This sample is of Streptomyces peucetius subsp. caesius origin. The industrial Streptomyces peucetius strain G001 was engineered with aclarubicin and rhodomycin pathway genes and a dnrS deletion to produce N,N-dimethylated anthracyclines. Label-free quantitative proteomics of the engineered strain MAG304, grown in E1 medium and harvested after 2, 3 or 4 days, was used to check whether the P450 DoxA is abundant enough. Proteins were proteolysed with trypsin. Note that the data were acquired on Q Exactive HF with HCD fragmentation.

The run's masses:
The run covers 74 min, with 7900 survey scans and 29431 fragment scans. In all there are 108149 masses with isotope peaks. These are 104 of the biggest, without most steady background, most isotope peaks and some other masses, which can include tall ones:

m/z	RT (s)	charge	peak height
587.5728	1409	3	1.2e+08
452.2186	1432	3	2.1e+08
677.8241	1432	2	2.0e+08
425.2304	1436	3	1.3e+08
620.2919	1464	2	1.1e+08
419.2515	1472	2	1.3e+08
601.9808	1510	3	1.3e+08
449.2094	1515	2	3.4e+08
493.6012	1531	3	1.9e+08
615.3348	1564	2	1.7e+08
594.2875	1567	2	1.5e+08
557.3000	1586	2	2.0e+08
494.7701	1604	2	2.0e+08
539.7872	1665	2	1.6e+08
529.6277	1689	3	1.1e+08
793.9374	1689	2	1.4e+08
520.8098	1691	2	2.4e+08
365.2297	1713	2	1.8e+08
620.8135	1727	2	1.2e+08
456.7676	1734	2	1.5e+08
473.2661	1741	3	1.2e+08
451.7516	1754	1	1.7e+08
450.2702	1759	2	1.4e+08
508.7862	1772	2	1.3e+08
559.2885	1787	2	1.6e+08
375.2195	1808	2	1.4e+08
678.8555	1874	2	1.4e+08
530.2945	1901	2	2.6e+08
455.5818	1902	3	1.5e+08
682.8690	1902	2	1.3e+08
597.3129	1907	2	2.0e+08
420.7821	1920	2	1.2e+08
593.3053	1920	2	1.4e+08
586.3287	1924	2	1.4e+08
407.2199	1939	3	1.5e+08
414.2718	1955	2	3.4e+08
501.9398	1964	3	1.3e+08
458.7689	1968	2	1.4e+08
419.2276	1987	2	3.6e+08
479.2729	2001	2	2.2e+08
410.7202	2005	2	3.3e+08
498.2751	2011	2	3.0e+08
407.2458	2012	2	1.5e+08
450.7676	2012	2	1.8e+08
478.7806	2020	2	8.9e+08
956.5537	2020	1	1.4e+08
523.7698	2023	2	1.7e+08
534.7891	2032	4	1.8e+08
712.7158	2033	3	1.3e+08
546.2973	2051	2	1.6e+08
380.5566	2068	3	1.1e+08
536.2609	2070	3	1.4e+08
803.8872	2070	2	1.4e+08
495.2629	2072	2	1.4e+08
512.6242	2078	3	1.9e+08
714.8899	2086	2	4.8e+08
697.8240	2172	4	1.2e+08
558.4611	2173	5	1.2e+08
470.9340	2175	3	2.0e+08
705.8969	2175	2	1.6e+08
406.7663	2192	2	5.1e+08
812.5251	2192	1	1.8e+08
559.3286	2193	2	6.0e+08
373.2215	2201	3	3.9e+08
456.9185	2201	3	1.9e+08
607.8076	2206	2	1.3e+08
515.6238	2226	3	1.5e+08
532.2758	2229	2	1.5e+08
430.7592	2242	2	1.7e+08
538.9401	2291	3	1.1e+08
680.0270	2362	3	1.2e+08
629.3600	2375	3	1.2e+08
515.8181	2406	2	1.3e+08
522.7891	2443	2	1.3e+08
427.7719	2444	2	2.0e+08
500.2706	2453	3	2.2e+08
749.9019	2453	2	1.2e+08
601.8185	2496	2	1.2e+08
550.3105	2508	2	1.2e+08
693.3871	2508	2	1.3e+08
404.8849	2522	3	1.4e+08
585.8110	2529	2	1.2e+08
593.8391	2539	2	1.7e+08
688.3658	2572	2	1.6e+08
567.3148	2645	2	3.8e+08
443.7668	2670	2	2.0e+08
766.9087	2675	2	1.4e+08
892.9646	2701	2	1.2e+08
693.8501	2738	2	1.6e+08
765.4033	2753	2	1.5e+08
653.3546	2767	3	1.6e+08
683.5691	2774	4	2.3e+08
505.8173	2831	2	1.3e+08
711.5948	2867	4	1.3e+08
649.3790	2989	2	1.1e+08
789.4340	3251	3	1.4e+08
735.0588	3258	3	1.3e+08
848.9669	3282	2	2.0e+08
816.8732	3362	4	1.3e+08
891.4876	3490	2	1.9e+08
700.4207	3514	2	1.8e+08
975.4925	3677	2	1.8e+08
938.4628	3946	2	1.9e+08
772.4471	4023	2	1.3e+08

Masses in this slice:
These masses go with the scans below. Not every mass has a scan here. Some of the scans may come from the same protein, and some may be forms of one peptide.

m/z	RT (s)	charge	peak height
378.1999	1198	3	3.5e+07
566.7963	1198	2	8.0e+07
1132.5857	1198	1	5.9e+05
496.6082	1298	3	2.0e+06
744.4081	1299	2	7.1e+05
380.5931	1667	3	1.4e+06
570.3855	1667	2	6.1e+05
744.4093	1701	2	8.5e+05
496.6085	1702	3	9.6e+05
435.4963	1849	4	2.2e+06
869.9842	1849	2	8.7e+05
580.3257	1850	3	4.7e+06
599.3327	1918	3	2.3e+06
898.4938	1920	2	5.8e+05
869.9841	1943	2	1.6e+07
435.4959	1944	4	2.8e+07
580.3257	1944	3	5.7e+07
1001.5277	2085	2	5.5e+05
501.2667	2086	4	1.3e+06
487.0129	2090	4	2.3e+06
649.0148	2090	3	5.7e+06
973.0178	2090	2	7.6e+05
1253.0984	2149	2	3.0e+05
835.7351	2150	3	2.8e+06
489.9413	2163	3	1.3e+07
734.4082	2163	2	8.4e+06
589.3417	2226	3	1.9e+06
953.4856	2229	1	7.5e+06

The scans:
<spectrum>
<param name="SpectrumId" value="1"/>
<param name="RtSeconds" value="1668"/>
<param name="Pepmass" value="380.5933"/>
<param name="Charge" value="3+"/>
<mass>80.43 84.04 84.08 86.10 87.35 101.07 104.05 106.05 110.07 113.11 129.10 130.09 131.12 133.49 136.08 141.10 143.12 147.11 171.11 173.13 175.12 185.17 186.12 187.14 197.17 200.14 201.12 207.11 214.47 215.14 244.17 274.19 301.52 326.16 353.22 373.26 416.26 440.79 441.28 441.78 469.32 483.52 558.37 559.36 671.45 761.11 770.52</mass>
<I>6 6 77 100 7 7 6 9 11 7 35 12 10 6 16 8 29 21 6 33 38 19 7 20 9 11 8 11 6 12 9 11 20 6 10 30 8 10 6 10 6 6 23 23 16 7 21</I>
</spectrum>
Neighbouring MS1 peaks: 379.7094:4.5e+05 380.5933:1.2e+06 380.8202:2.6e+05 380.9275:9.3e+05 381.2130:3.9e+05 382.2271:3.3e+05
Assigned peaks:
84.04 immonium Q-NH3
84.08 immonium K-NH3
86.10 immonium L/I
101.07 immonium Q
175.12 y1
274.19 y2
353.22 b3-NH3
373.26 y3
441.28 y7-NH3++
469.32 b4
558.37 y4
671.45 y5
770.52 y6
Possible identities:
- KIQVIK(cam)VVR [0.90]

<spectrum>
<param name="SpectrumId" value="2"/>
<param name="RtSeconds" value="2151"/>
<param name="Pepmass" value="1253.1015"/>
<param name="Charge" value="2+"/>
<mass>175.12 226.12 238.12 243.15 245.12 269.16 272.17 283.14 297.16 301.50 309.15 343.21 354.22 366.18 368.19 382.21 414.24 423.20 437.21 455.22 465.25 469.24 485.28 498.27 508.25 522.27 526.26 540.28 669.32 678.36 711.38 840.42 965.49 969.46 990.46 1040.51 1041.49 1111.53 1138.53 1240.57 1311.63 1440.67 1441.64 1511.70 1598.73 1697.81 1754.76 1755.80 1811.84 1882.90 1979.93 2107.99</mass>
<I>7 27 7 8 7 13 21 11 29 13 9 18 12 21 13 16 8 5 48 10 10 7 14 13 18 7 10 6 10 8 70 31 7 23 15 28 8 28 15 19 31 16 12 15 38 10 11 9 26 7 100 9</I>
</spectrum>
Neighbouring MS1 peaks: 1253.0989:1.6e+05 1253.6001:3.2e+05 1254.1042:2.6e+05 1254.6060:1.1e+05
Assigned peaks:
175.12 y1
226.12 int. PAG
272.17 y2
283.14 int. PAGG
297.16 int. APAG
309.15 b4-H2O
343.21 y3
382.21 int. PAGGV
414.24 y4
437.21 b6-H2O
455.22 b6
465.25 int. PAGAPA
469.24 int. PAGGVS
485.28 y5
498.27 a7
508.25 b7-H2O
526.26 b7
711.38 y7
840.42 y8
969.46 y9
990.46 y21++
1040.51 y10
1111.53 y11
1138.53 y25++
1240.57 y12
1311.63 y13
1440.67 y14
1511.70 y15
1598.73 y16
1697.81 y17
1811.84 y19
1882.90 y20
1979.93 y21
2107.99 y23
Possible identities:
- ASAPAGAPAGGVSAEAEAAEEPEAAAPR [0.99]

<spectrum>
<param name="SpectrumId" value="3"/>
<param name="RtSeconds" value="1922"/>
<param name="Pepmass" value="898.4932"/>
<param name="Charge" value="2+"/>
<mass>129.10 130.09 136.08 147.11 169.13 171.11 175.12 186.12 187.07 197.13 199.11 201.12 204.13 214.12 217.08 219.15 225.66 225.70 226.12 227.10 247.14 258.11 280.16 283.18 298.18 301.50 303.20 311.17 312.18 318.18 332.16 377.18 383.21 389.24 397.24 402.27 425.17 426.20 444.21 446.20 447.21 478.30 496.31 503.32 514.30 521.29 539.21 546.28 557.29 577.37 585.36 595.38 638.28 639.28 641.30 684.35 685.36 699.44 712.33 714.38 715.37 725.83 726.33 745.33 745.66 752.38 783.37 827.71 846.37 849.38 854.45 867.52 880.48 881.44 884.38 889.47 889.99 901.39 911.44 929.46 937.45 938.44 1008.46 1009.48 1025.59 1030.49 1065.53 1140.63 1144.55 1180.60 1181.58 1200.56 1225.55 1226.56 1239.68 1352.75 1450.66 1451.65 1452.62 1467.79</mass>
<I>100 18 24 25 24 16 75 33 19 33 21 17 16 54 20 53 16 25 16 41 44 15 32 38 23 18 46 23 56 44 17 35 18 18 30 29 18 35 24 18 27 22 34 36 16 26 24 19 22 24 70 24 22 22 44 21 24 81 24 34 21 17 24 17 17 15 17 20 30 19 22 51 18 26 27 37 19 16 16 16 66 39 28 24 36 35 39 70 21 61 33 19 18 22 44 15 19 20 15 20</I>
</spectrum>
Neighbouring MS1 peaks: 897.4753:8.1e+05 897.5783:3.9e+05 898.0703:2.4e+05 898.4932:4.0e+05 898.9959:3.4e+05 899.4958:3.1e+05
Assigned peaks:
129.10 y1-H2O
130.09 y1-NH3
147.11 y1
311.17 b3-H2O
389.24 y3
426.20 b4-H2O
444.21 b4
557.29 b5
585.36 y5
867.52 y7
889.47 precursor-H2O++
889.99 precursor-NH3++
911.44 b9-H2O
929.46 b9
1009.48 b10-NH3
1025.59 y9
1140.63 y10
1239.68 y11
1352.75 y12
1467.79 y13
Possible identities:
- EAKDLVDGTPK(cam)PVLEK [0.75]

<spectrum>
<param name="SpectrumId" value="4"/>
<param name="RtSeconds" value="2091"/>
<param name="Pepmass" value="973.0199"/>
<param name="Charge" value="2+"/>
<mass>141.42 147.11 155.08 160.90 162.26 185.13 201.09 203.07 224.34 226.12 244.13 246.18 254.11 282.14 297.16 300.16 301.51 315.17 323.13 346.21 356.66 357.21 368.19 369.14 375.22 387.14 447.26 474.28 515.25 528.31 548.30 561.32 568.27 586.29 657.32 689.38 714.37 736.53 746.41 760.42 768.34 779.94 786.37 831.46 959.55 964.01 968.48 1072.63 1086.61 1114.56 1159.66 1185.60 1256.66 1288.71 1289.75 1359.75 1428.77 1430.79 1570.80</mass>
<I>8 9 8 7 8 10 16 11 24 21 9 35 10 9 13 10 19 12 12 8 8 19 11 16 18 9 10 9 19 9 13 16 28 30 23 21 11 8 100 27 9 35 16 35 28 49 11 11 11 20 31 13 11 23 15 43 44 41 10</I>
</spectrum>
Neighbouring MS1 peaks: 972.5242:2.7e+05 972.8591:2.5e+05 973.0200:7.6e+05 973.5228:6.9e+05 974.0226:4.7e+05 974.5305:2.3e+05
Assigned peaks:
147.11 y1
201.09 b2
244.13 a3
246.18 y2
254.11 b3-H2O
315.17 int. ADK
357.21 y3-H2O
369.14 b4-H2O
375.22 y3
387.14 b4
474.28 y4
515.25 b5
528.31 y11-NH3++
561.32 y5
568.27 b6-H2O
586.29 b6
657.32 b7
689.38 y7
760.42 y8
768.34 b8-H2O
779.94 y16++
786.37 b8
831.46 y9
959.55 y10
964.01 precursor-H2O++
968.48 b10-H2O
1072.63 y11
1114.56 b11
1159.66 y12
1185.60 b12
1256.66 b13
1288.71 y13
1359.75 y14
1430.79 y15
1570.80 b17
Possible identities:
- EAADKAAESLKAAGASVEVK [0.99]

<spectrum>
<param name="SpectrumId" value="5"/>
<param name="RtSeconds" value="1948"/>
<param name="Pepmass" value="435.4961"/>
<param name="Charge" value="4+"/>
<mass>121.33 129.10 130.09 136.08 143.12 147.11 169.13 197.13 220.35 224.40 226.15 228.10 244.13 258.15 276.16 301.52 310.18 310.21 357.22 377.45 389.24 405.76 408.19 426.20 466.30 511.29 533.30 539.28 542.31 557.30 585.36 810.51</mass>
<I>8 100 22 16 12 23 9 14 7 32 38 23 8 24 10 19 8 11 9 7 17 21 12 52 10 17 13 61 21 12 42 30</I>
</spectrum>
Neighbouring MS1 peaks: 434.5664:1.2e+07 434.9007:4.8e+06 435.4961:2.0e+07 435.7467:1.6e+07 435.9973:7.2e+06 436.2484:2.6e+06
Assigned peaks:
129.10 y1-H2O
130.09 y1-NH3
147.11 y1
169.13 int. PV-CO
197.13 int. PV
244.13 int. KD
258.15 y2-H2O
276.16 y2
310.21 int. PVL
357.22 int. KDL
389.24 y3
405.76 y7++
426.20 b4-H2O
533.30 y10-H2O++
539.28 b5-H2O
542.31 y10++
557.30 b5
585.36 y5
810.51 y7
Possible identities:
- EAKDLVDGTPKPVLEK [0.90]

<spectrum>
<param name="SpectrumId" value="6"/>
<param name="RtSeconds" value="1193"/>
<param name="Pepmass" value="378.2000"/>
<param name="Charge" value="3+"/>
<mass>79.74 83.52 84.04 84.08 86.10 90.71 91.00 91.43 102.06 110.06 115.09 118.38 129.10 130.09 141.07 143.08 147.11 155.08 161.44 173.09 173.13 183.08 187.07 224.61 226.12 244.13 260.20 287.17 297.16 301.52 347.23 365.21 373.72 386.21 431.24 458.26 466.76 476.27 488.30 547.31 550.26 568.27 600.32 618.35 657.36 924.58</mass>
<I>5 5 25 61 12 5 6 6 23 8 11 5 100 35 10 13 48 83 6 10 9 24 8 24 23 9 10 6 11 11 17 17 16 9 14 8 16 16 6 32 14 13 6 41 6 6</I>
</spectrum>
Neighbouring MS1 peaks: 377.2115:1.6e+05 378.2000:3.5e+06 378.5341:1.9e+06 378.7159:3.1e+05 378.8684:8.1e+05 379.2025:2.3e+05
Against scan 4, this peptide measures about 812.45 Da lighter. Shared peaks include that scan's y1. Moved by the same mass, divided by the ion's charge: that scan's y13 to 476.27 (y4 here), y14 to 547.31 (y5 here), y15 to 618.35 (y6 here), y16++ to 373.72 (y7++ here).
Assigned peaks:
84.04 immonium E-H2O
84.08 immonium K-NH3
86.10 immonium L/I
102.06 a1
115.09 int. AA-CO
129.10 y1-H2O
130.09 y1-NH3
143.08 int. AA
147.11 y1
173.09 a2
183.08 b2-H2O
187.07 int. AD
244.13 a3
260.20 y2
347.23 y3
365.21 y7-NH3++
373.72 y7++
386.21 int. AADK
431.24 y8++
458.26 y4-H2O
466.76 y9++
476.27 y4
547.31 y5
568.27 b6-H2O
618.35 y6
Possible identities:
- EAADKAAESLK [0.99]

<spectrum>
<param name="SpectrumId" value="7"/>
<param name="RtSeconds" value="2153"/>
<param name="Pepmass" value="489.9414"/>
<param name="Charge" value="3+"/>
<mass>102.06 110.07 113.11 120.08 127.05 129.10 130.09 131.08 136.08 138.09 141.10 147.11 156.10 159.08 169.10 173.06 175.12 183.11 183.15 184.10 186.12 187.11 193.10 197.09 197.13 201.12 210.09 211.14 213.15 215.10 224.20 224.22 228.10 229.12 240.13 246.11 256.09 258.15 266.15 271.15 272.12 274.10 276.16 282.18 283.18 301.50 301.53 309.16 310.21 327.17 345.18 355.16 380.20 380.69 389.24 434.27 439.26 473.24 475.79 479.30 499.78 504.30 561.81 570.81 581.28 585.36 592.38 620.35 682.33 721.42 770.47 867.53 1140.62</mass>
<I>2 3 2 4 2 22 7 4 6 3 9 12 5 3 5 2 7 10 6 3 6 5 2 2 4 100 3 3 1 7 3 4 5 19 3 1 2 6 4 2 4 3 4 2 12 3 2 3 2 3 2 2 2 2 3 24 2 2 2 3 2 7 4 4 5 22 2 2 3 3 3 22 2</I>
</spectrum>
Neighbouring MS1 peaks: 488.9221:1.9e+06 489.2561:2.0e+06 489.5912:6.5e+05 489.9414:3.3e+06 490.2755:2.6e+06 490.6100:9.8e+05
Compared with scan 5, this peptide measures about 271.15 Da lighter. The peaks in common include that scan's y1, y2, y3 and y5.
Assigned peaks:
102.06 immonium E
129.10 y1-H2O
130.09 y1-NH3
131.08 int. GT-CO
147.11 y1
159.08 int. GT
173.06 int. DG
187.11 int. VD-CO
197.13 int. PV
201.12 a2
215.10 int. VD
229.12 b2
256.09 int. DGT-H2O
258.15 y2-H2O
272.12 int. VDG
274.10 int. DGT
276.16 y2
283.18 int. PK(cam)
310.21 int. PVL
389.24 y3
434.27 y7++
439.26 int. PVLE
475.79 y8-H2O++
479.30 int. PK(cam)PV
504.30 y9-H2O++
561.81 y10-H2O++
570.81 y10++
585.36 y5
592.38 int. PK(cam)PVL
620.35 y11++
721.42 int. PK(cam)PVLE
770.47 y6
867.53 y7
1140.62 y10
Possible identities:
- DLVDGTPK(cam)PVLEK [0.90]

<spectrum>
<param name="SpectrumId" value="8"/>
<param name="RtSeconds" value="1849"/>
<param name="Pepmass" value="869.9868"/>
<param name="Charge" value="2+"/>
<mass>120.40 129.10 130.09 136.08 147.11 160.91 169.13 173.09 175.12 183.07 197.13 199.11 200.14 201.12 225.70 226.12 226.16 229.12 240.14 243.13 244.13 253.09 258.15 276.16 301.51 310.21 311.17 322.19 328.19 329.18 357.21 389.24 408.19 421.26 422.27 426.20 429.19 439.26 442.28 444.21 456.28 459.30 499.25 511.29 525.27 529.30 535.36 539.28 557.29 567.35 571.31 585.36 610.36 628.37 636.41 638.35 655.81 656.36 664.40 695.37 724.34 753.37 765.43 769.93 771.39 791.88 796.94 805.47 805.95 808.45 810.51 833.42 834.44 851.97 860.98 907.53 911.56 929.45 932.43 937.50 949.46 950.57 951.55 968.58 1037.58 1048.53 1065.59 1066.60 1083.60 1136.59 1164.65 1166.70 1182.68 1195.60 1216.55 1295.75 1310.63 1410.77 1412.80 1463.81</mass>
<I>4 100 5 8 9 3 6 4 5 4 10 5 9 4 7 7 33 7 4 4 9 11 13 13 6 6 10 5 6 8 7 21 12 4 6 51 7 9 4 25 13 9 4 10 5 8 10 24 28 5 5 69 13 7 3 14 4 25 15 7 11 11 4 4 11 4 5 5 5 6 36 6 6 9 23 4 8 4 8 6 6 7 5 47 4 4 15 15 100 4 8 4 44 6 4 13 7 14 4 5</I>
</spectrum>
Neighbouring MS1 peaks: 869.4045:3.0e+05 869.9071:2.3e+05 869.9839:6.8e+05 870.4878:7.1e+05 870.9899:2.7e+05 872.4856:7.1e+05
Same neutral mass as scan 5, at another charge, but 2 min earlier. Shared peaks include scan 5's b5, y1, y2, y3, y5 and y7.
Assigned peaks:
129.10 y1-H2O
130.09 y1-NH3
147.11 y1
169.13 int. PV-CO
173.09 a2
183.07 b2-H2O
197.13 int. PV
199.11 int. TP
200.14 int. AK
201.12 int. DL-CO
226.16 int. PK
229.12 int. DL
244.13 int. KD
258.15 y2-H2O
276.16 y2
310.21 int. PVL
311.17 b3-H2O
328.19 int. DLV
329.18 b3
357.21 int. KDL
389.24 y3
422.27 int. PKPV
426.20 b4-H2O
439.26 int. PVLE
444.21 b4
456.28 y8++
529.30 a5
535.36 int. PKPVL
539.28 b5-H2O
557.29 b5
567.35 y5-H2O
585.36 y5
628.37 a6
638.35 b6-H2O
656.36 b6
664.40 int. PKPVLE
753.37 b7-H2O
771.39 b7
796.94 b15++
805.47 y15++
810.51 y7
860.98 precursor-H2O++
911.56 y8
929.45 b9
950.57 y9-H2O
951.55 y9-NH3
968.58 y9
1065.59 y10-H2O
1066.60 y10-H2O M+1
1083.60 y10
1136.59 b11-H2O
1164.65 y11-H2O
1182.68 y11
1295.75 y12
1410.77 y13
1463.81 b14
Possible identities:
- EAKDLVDGTPKPVLEK [0.99]

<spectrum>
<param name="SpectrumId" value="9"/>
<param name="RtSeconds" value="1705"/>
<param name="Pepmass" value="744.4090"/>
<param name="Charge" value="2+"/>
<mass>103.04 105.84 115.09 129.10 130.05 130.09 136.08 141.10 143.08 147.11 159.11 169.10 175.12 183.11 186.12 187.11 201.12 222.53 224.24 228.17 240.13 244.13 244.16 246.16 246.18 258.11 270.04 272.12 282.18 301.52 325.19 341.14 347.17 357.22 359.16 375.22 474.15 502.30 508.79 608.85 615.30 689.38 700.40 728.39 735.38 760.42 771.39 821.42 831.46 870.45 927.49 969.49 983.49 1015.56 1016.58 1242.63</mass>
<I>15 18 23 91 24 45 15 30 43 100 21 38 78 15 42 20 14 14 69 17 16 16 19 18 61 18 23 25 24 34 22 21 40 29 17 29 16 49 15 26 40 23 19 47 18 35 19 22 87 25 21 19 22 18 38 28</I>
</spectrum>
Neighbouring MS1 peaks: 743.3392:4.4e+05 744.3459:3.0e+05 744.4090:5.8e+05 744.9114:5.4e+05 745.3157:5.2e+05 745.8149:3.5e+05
Against scan 4, this peptide measures about 457.22 Da lighter. The peaks in common include scan 4's y1, y2, y3, y7, y8 and y9. Shifted by that mass: that scan's b12 to 728.39 (b7 here).
Assigned peaks:
115.09 a2
129.10 y1-H2O
130.09 y1-NH3
143.08 b2
147.11 y1
159.11 int. SV-CO
169.10 int. SV-H2O
183.11 int. SL-H2O
187.11 int. SV
201.12 int. SL
228.17 y2-H2O
244.13 a3
246.18 y2
272.12 b3
341.14 b4-H2O
357.22 y3-H2O
359.16 b4
375.22 y3
508.79 y10++
608.85 y12++
689.38 y7
700.40 a7
728.39 b7
760.42 y8
831.46 y9
927.49 b10
1016.58 y10
1242.63 b13
Possible identities:
- AAESLK(cam)AAGASVEVK [0.90]

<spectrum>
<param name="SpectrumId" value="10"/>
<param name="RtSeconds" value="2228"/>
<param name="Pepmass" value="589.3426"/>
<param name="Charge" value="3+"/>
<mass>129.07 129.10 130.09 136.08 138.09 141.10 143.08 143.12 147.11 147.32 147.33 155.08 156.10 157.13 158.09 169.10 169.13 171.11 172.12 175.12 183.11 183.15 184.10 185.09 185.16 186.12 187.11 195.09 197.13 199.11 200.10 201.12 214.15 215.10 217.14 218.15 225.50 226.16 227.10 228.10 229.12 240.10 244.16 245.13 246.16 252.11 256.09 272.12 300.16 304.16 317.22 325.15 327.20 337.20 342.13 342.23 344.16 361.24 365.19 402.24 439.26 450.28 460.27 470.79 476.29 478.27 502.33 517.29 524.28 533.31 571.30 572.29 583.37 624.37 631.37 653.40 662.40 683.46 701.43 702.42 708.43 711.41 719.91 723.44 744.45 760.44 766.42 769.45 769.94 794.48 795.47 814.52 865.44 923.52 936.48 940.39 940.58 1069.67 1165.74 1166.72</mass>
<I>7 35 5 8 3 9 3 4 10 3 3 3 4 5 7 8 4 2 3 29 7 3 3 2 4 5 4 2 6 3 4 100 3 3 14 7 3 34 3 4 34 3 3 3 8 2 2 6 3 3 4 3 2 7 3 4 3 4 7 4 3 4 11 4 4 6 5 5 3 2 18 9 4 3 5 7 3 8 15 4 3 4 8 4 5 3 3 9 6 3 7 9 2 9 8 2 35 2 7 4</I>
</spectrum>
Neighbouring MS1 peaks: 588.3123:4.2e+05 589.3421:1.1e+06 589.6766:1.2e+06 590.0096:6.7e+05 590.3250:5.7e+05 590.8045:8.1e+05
Against scan 7, the neutral mass is about 298.20 Da heavier. Shared peaks include scan 7's b2 and y1. Moved by the same mass, divided by the ion's charge: scan 7's y7 to 1165.74 (y10 here), y7++ to 583.37 (y10++ here), y10++ to 719.91 (y13++ here), y11++ to 769.45 (y14++ here).
Assigned peaks:
129.10 y1-H2O
130.09 y1-NH3
147.11 y1
201.12 a2
218.15 y2
229.12 b2
272.12 int. VDG
317.22 y3
327.20 int. TPK
439.26 int. PVLE
470.79 y8++
502.33 y4
583.37 y10++
624.37 int. PVLEK(cam)
631.37 y5
653.40 y12-H2O++
662.40 y12++
711.41 y13-NH3++
719.91 y13++
723.44 int. PVLEK(cam)V
744.45 y6
760.44 y14-H2O++
766.42 b14-NH3++
769.45 y14++
940.58 y8
1165.74 y10
Possible identities:
- DLVDGTPKPVLEK(cam)VAK [0.90]

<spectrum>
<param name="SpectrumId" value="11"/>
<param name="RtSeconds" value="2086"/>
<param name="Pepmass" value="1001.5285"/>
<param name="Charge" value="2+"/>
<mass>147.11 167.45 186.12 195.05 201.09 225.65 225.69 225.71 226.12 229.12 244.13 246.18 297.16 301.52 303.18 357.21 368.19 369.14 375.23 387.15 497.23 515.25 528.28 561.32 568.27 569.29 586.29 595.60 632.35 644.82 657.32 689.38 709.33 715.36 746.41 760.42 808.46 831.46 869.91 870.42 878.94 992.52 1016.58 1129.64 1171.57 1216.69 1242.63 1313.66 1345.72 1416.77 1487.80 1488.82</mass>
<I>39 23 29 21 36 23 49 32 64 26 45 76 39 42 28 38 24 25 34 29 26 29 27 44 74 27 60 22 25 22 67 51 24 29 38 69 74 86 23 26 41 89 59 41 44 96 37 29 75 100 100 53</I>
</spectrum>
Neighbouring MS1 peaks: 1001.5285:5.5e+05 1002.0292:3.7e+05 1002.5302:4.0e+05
Compared with scan 4, the neutral mass is about 57.02 Da heavier. The peaks in common include scan 4's b7, y1, y2, y3, y5, y7, y8 and y9. Shifted by that mass: scan 4's b12 to 1242.63, b13 to 1313.66, y10 to 1016.58, y11 to 1129.64, y12 to 1216.69.
Assigned peaks:
147.11 y1
201.09 b2
229.12 int. VE
244.13 a3
246.18 y2
357.21 y3-H2O
369.14 b4-H2O
375.23 y3
387.15 b4
497.23 b5-H2O
515.25 b5
561.32 y5
568.27 b6-H2O
586.29 b6
632.35 y6
657.32 b7
689.38 y7
760.42 y8
808.46 y16++
831.46 y9
870.42 b18-NH3++
878.94 b18++
992.52 precursor-H2O++
1016.58 y10
1129.64 y11
1216.69 y12
1242.63 b12
1313.66 b13
1345.72 y13
1416.77 y14
1487.80 y15
Possible identities:
- EAADKAAESLK(cam)AAGASVEVK [0.90]

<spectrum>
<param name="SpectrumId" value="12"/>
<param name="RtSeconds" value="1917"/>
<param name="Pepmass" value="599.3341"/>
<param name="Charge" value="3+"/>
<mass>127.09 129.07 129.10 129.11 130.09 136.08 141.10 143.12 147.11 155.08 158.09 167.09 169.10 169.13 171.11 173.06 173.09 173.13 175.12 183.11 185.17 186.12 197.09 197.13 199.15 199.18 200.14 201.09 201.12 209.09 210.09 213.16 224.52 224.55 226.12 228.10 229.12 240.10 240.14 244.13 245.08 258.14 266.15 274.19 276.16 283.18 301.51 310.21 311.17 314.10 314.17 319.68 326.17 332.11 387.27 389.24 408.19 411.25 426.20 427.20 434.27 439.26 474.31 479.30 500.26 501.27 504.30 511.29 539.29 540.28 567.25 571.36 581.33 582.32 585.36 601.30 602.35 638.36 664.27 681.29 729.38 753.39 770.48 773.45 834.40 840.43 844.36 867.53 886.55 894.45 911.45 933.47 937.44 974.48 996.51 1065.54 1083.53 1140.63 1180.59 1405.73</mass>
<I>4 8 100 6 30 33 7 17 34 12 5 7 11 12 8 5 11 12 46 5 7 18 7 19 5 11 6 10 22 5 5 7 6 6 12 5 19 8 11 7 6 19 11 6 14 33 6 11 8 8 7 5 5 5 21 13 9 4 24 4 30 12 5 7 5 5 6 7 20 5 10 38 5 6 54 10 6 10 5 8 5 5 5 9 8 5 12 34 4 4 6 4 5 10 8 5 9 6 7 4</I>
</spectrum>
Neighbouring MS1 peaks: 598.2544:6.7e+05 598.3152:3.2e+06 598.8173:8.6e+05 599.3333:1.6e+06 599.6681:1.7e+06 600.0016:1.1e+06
Relative to scan 8, this peptide measures about 57.02 Da heavier. Recurring here: scan 8's y1, y2, y3 and y5. Moved by the same mass: scan 8's y7 to 867.53, y10 to 1140.63.
Assigned peaks:
129.10 y1-H2O
130.09 y1-NH3
147.11 y1
173.09 a2
201.09 b2
258.14 y2-H2O
276.16 y2
310.21 int. PVL
311.17 b3-H2O
319.68 b6-H2O++
389.24 y3
426.20 b4-H2O
434.27 y7++
439.26 int. PVLE
479.30 int. PK(cam)PV
504.30 y9-H2O++
539.29 b5-H2O
585.36 y5
770.48 y6
867.53 y7
911.45 b9-H2O
1140.63 y10
Possible identities:
- EAKDLVDGTPK(cam)PVLEK [0.75]

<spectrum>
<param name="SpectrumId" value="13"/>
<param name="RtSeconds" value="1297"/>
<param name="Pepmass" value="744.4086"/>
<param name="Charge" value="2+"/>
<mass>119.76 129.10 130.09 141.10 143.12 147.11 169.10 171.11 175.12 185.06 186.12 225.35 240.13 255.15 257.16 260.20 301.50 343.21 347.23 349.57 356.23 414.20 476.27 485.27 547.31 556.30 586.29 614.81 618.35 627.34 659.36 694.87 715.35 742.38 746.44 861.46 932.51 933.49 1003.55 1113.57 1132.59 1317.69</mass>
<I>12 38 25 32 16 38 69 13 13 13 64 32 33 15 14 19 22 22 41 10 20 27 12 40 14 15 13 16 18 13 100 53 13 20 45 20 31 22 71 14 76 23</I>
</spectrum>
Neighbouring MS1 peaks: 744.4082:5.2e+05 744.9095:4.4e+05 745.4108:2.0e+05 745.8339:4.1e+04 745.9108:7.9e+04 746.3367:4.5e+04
Relative to scan 6, the neutral mass is about 355.22 Da heavier. Shared peaks include that scan's y1, y2, y3, y4, y5 and y6.
Assigned peaks:
129.10 y1-H2O
130.09 y1-NH3
143.12 a2
147.11 y1
171.11 b2
257.16 int. AK(cam)
260.20 y2
347.23 y3
356.23 b3
476.27 y4
485.27 b4
547.31 y5
614.81 b12++
618.35 y6
627.34 b6
659.36 y12++
694.87 y13++
742.38 b7
746.44 y7
861.46 y8
932.51 y9
1003.55 y10
1132.59 y11
1317.69 y12
Possible identities:
- VAK(cam)EAADKAAESLK [0.90]

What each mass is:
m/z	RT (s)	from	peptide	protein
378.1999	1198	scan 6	EAADKAAESLK	rplL
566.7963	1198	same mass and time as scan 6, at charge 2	EAADKAAESLK	rplL
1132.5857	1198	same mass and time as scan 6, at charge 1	EAADKAAESLK	rplL
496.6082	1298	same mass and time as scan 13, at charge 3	VAK(cam)EAADKAAESLK	rplL
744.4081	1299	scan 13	VAK(cam)EAADKAAESLK	rplL
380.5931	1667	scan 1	KIQVIK(cam)VVR	rplL
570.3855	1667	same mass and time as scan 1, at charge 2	KIQVIK(cam)VVR	rplL
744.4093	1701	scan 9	AAESLK(cam)AAGASVEVK	rplL
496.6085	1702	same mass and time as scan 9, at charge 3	AAESLK(cam)AAGASVEVK	rplL
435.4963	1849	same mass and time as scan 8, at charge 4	EAKDLVDGTPKPVLEK	rplL
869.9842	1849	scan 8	EAKDLVDGTPKPVLEK	rplL
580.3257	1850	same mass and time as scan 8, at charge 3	EAKDLVDGTPKPVLEK	rplL
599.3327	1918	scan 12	EAKDLVDGTPK(cam)PVLEK (uncertain)	rplL, if the peptide is right
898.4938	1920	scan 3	EAKDLVDGTPK(cam)PVLEK (uncertain)	rplL, if the peptide is right
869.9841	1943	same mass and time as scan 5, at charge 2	EAKDLVDGTPKPVLEK	rplL
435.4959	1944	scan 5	EAKDLVDGTPKPVLEK	rplL
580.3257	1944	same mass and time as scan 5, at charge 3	EAKDLVDGTPKPVLEK	rplL
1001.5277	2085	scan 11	EAADKAAESLK(cam)AAGASVEVK	rplL
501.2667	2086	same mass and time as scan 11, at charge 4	EAADKAAESLK(cam)AAGASVEVK	rplL
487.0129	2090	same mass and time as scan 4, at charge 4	EAADKAAESLKAAGASVEVK	rplL
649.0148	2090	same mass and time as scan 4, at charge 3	EAADKAAESLKAAGASVEVK	rplL
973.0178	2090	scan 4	EAADKAAESLKAAGASVEVK	rplL
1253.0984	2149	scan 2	ASAPAGAPAGGVSAEAEAAEEPEAAAPR	-
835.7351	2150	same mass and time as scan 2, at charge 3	ASAPAGAPAGGVSAEAEAAEEPEAAAPR	-
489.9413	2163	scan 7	DLVDGTPK(cam)PVLEK	rplL
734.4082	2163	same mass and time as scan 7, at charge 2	DLVDGTPK(cam)PVLEK	rplL
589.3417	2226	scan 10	DLVDGTPKPVLEK(cam)VAK	rplL
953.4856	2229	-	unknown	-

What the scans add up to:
- Scans 1, 4, 5, 6, 7, 8, 9, 10, 11 and 13: 8 peptides of Large ribosomal subunit protein bL12 (rplL, A0ABY6I9Y2). These scans cover residues 72-80 and 89-127 of its 127 residues. Scans 3 and 12 may belong here too.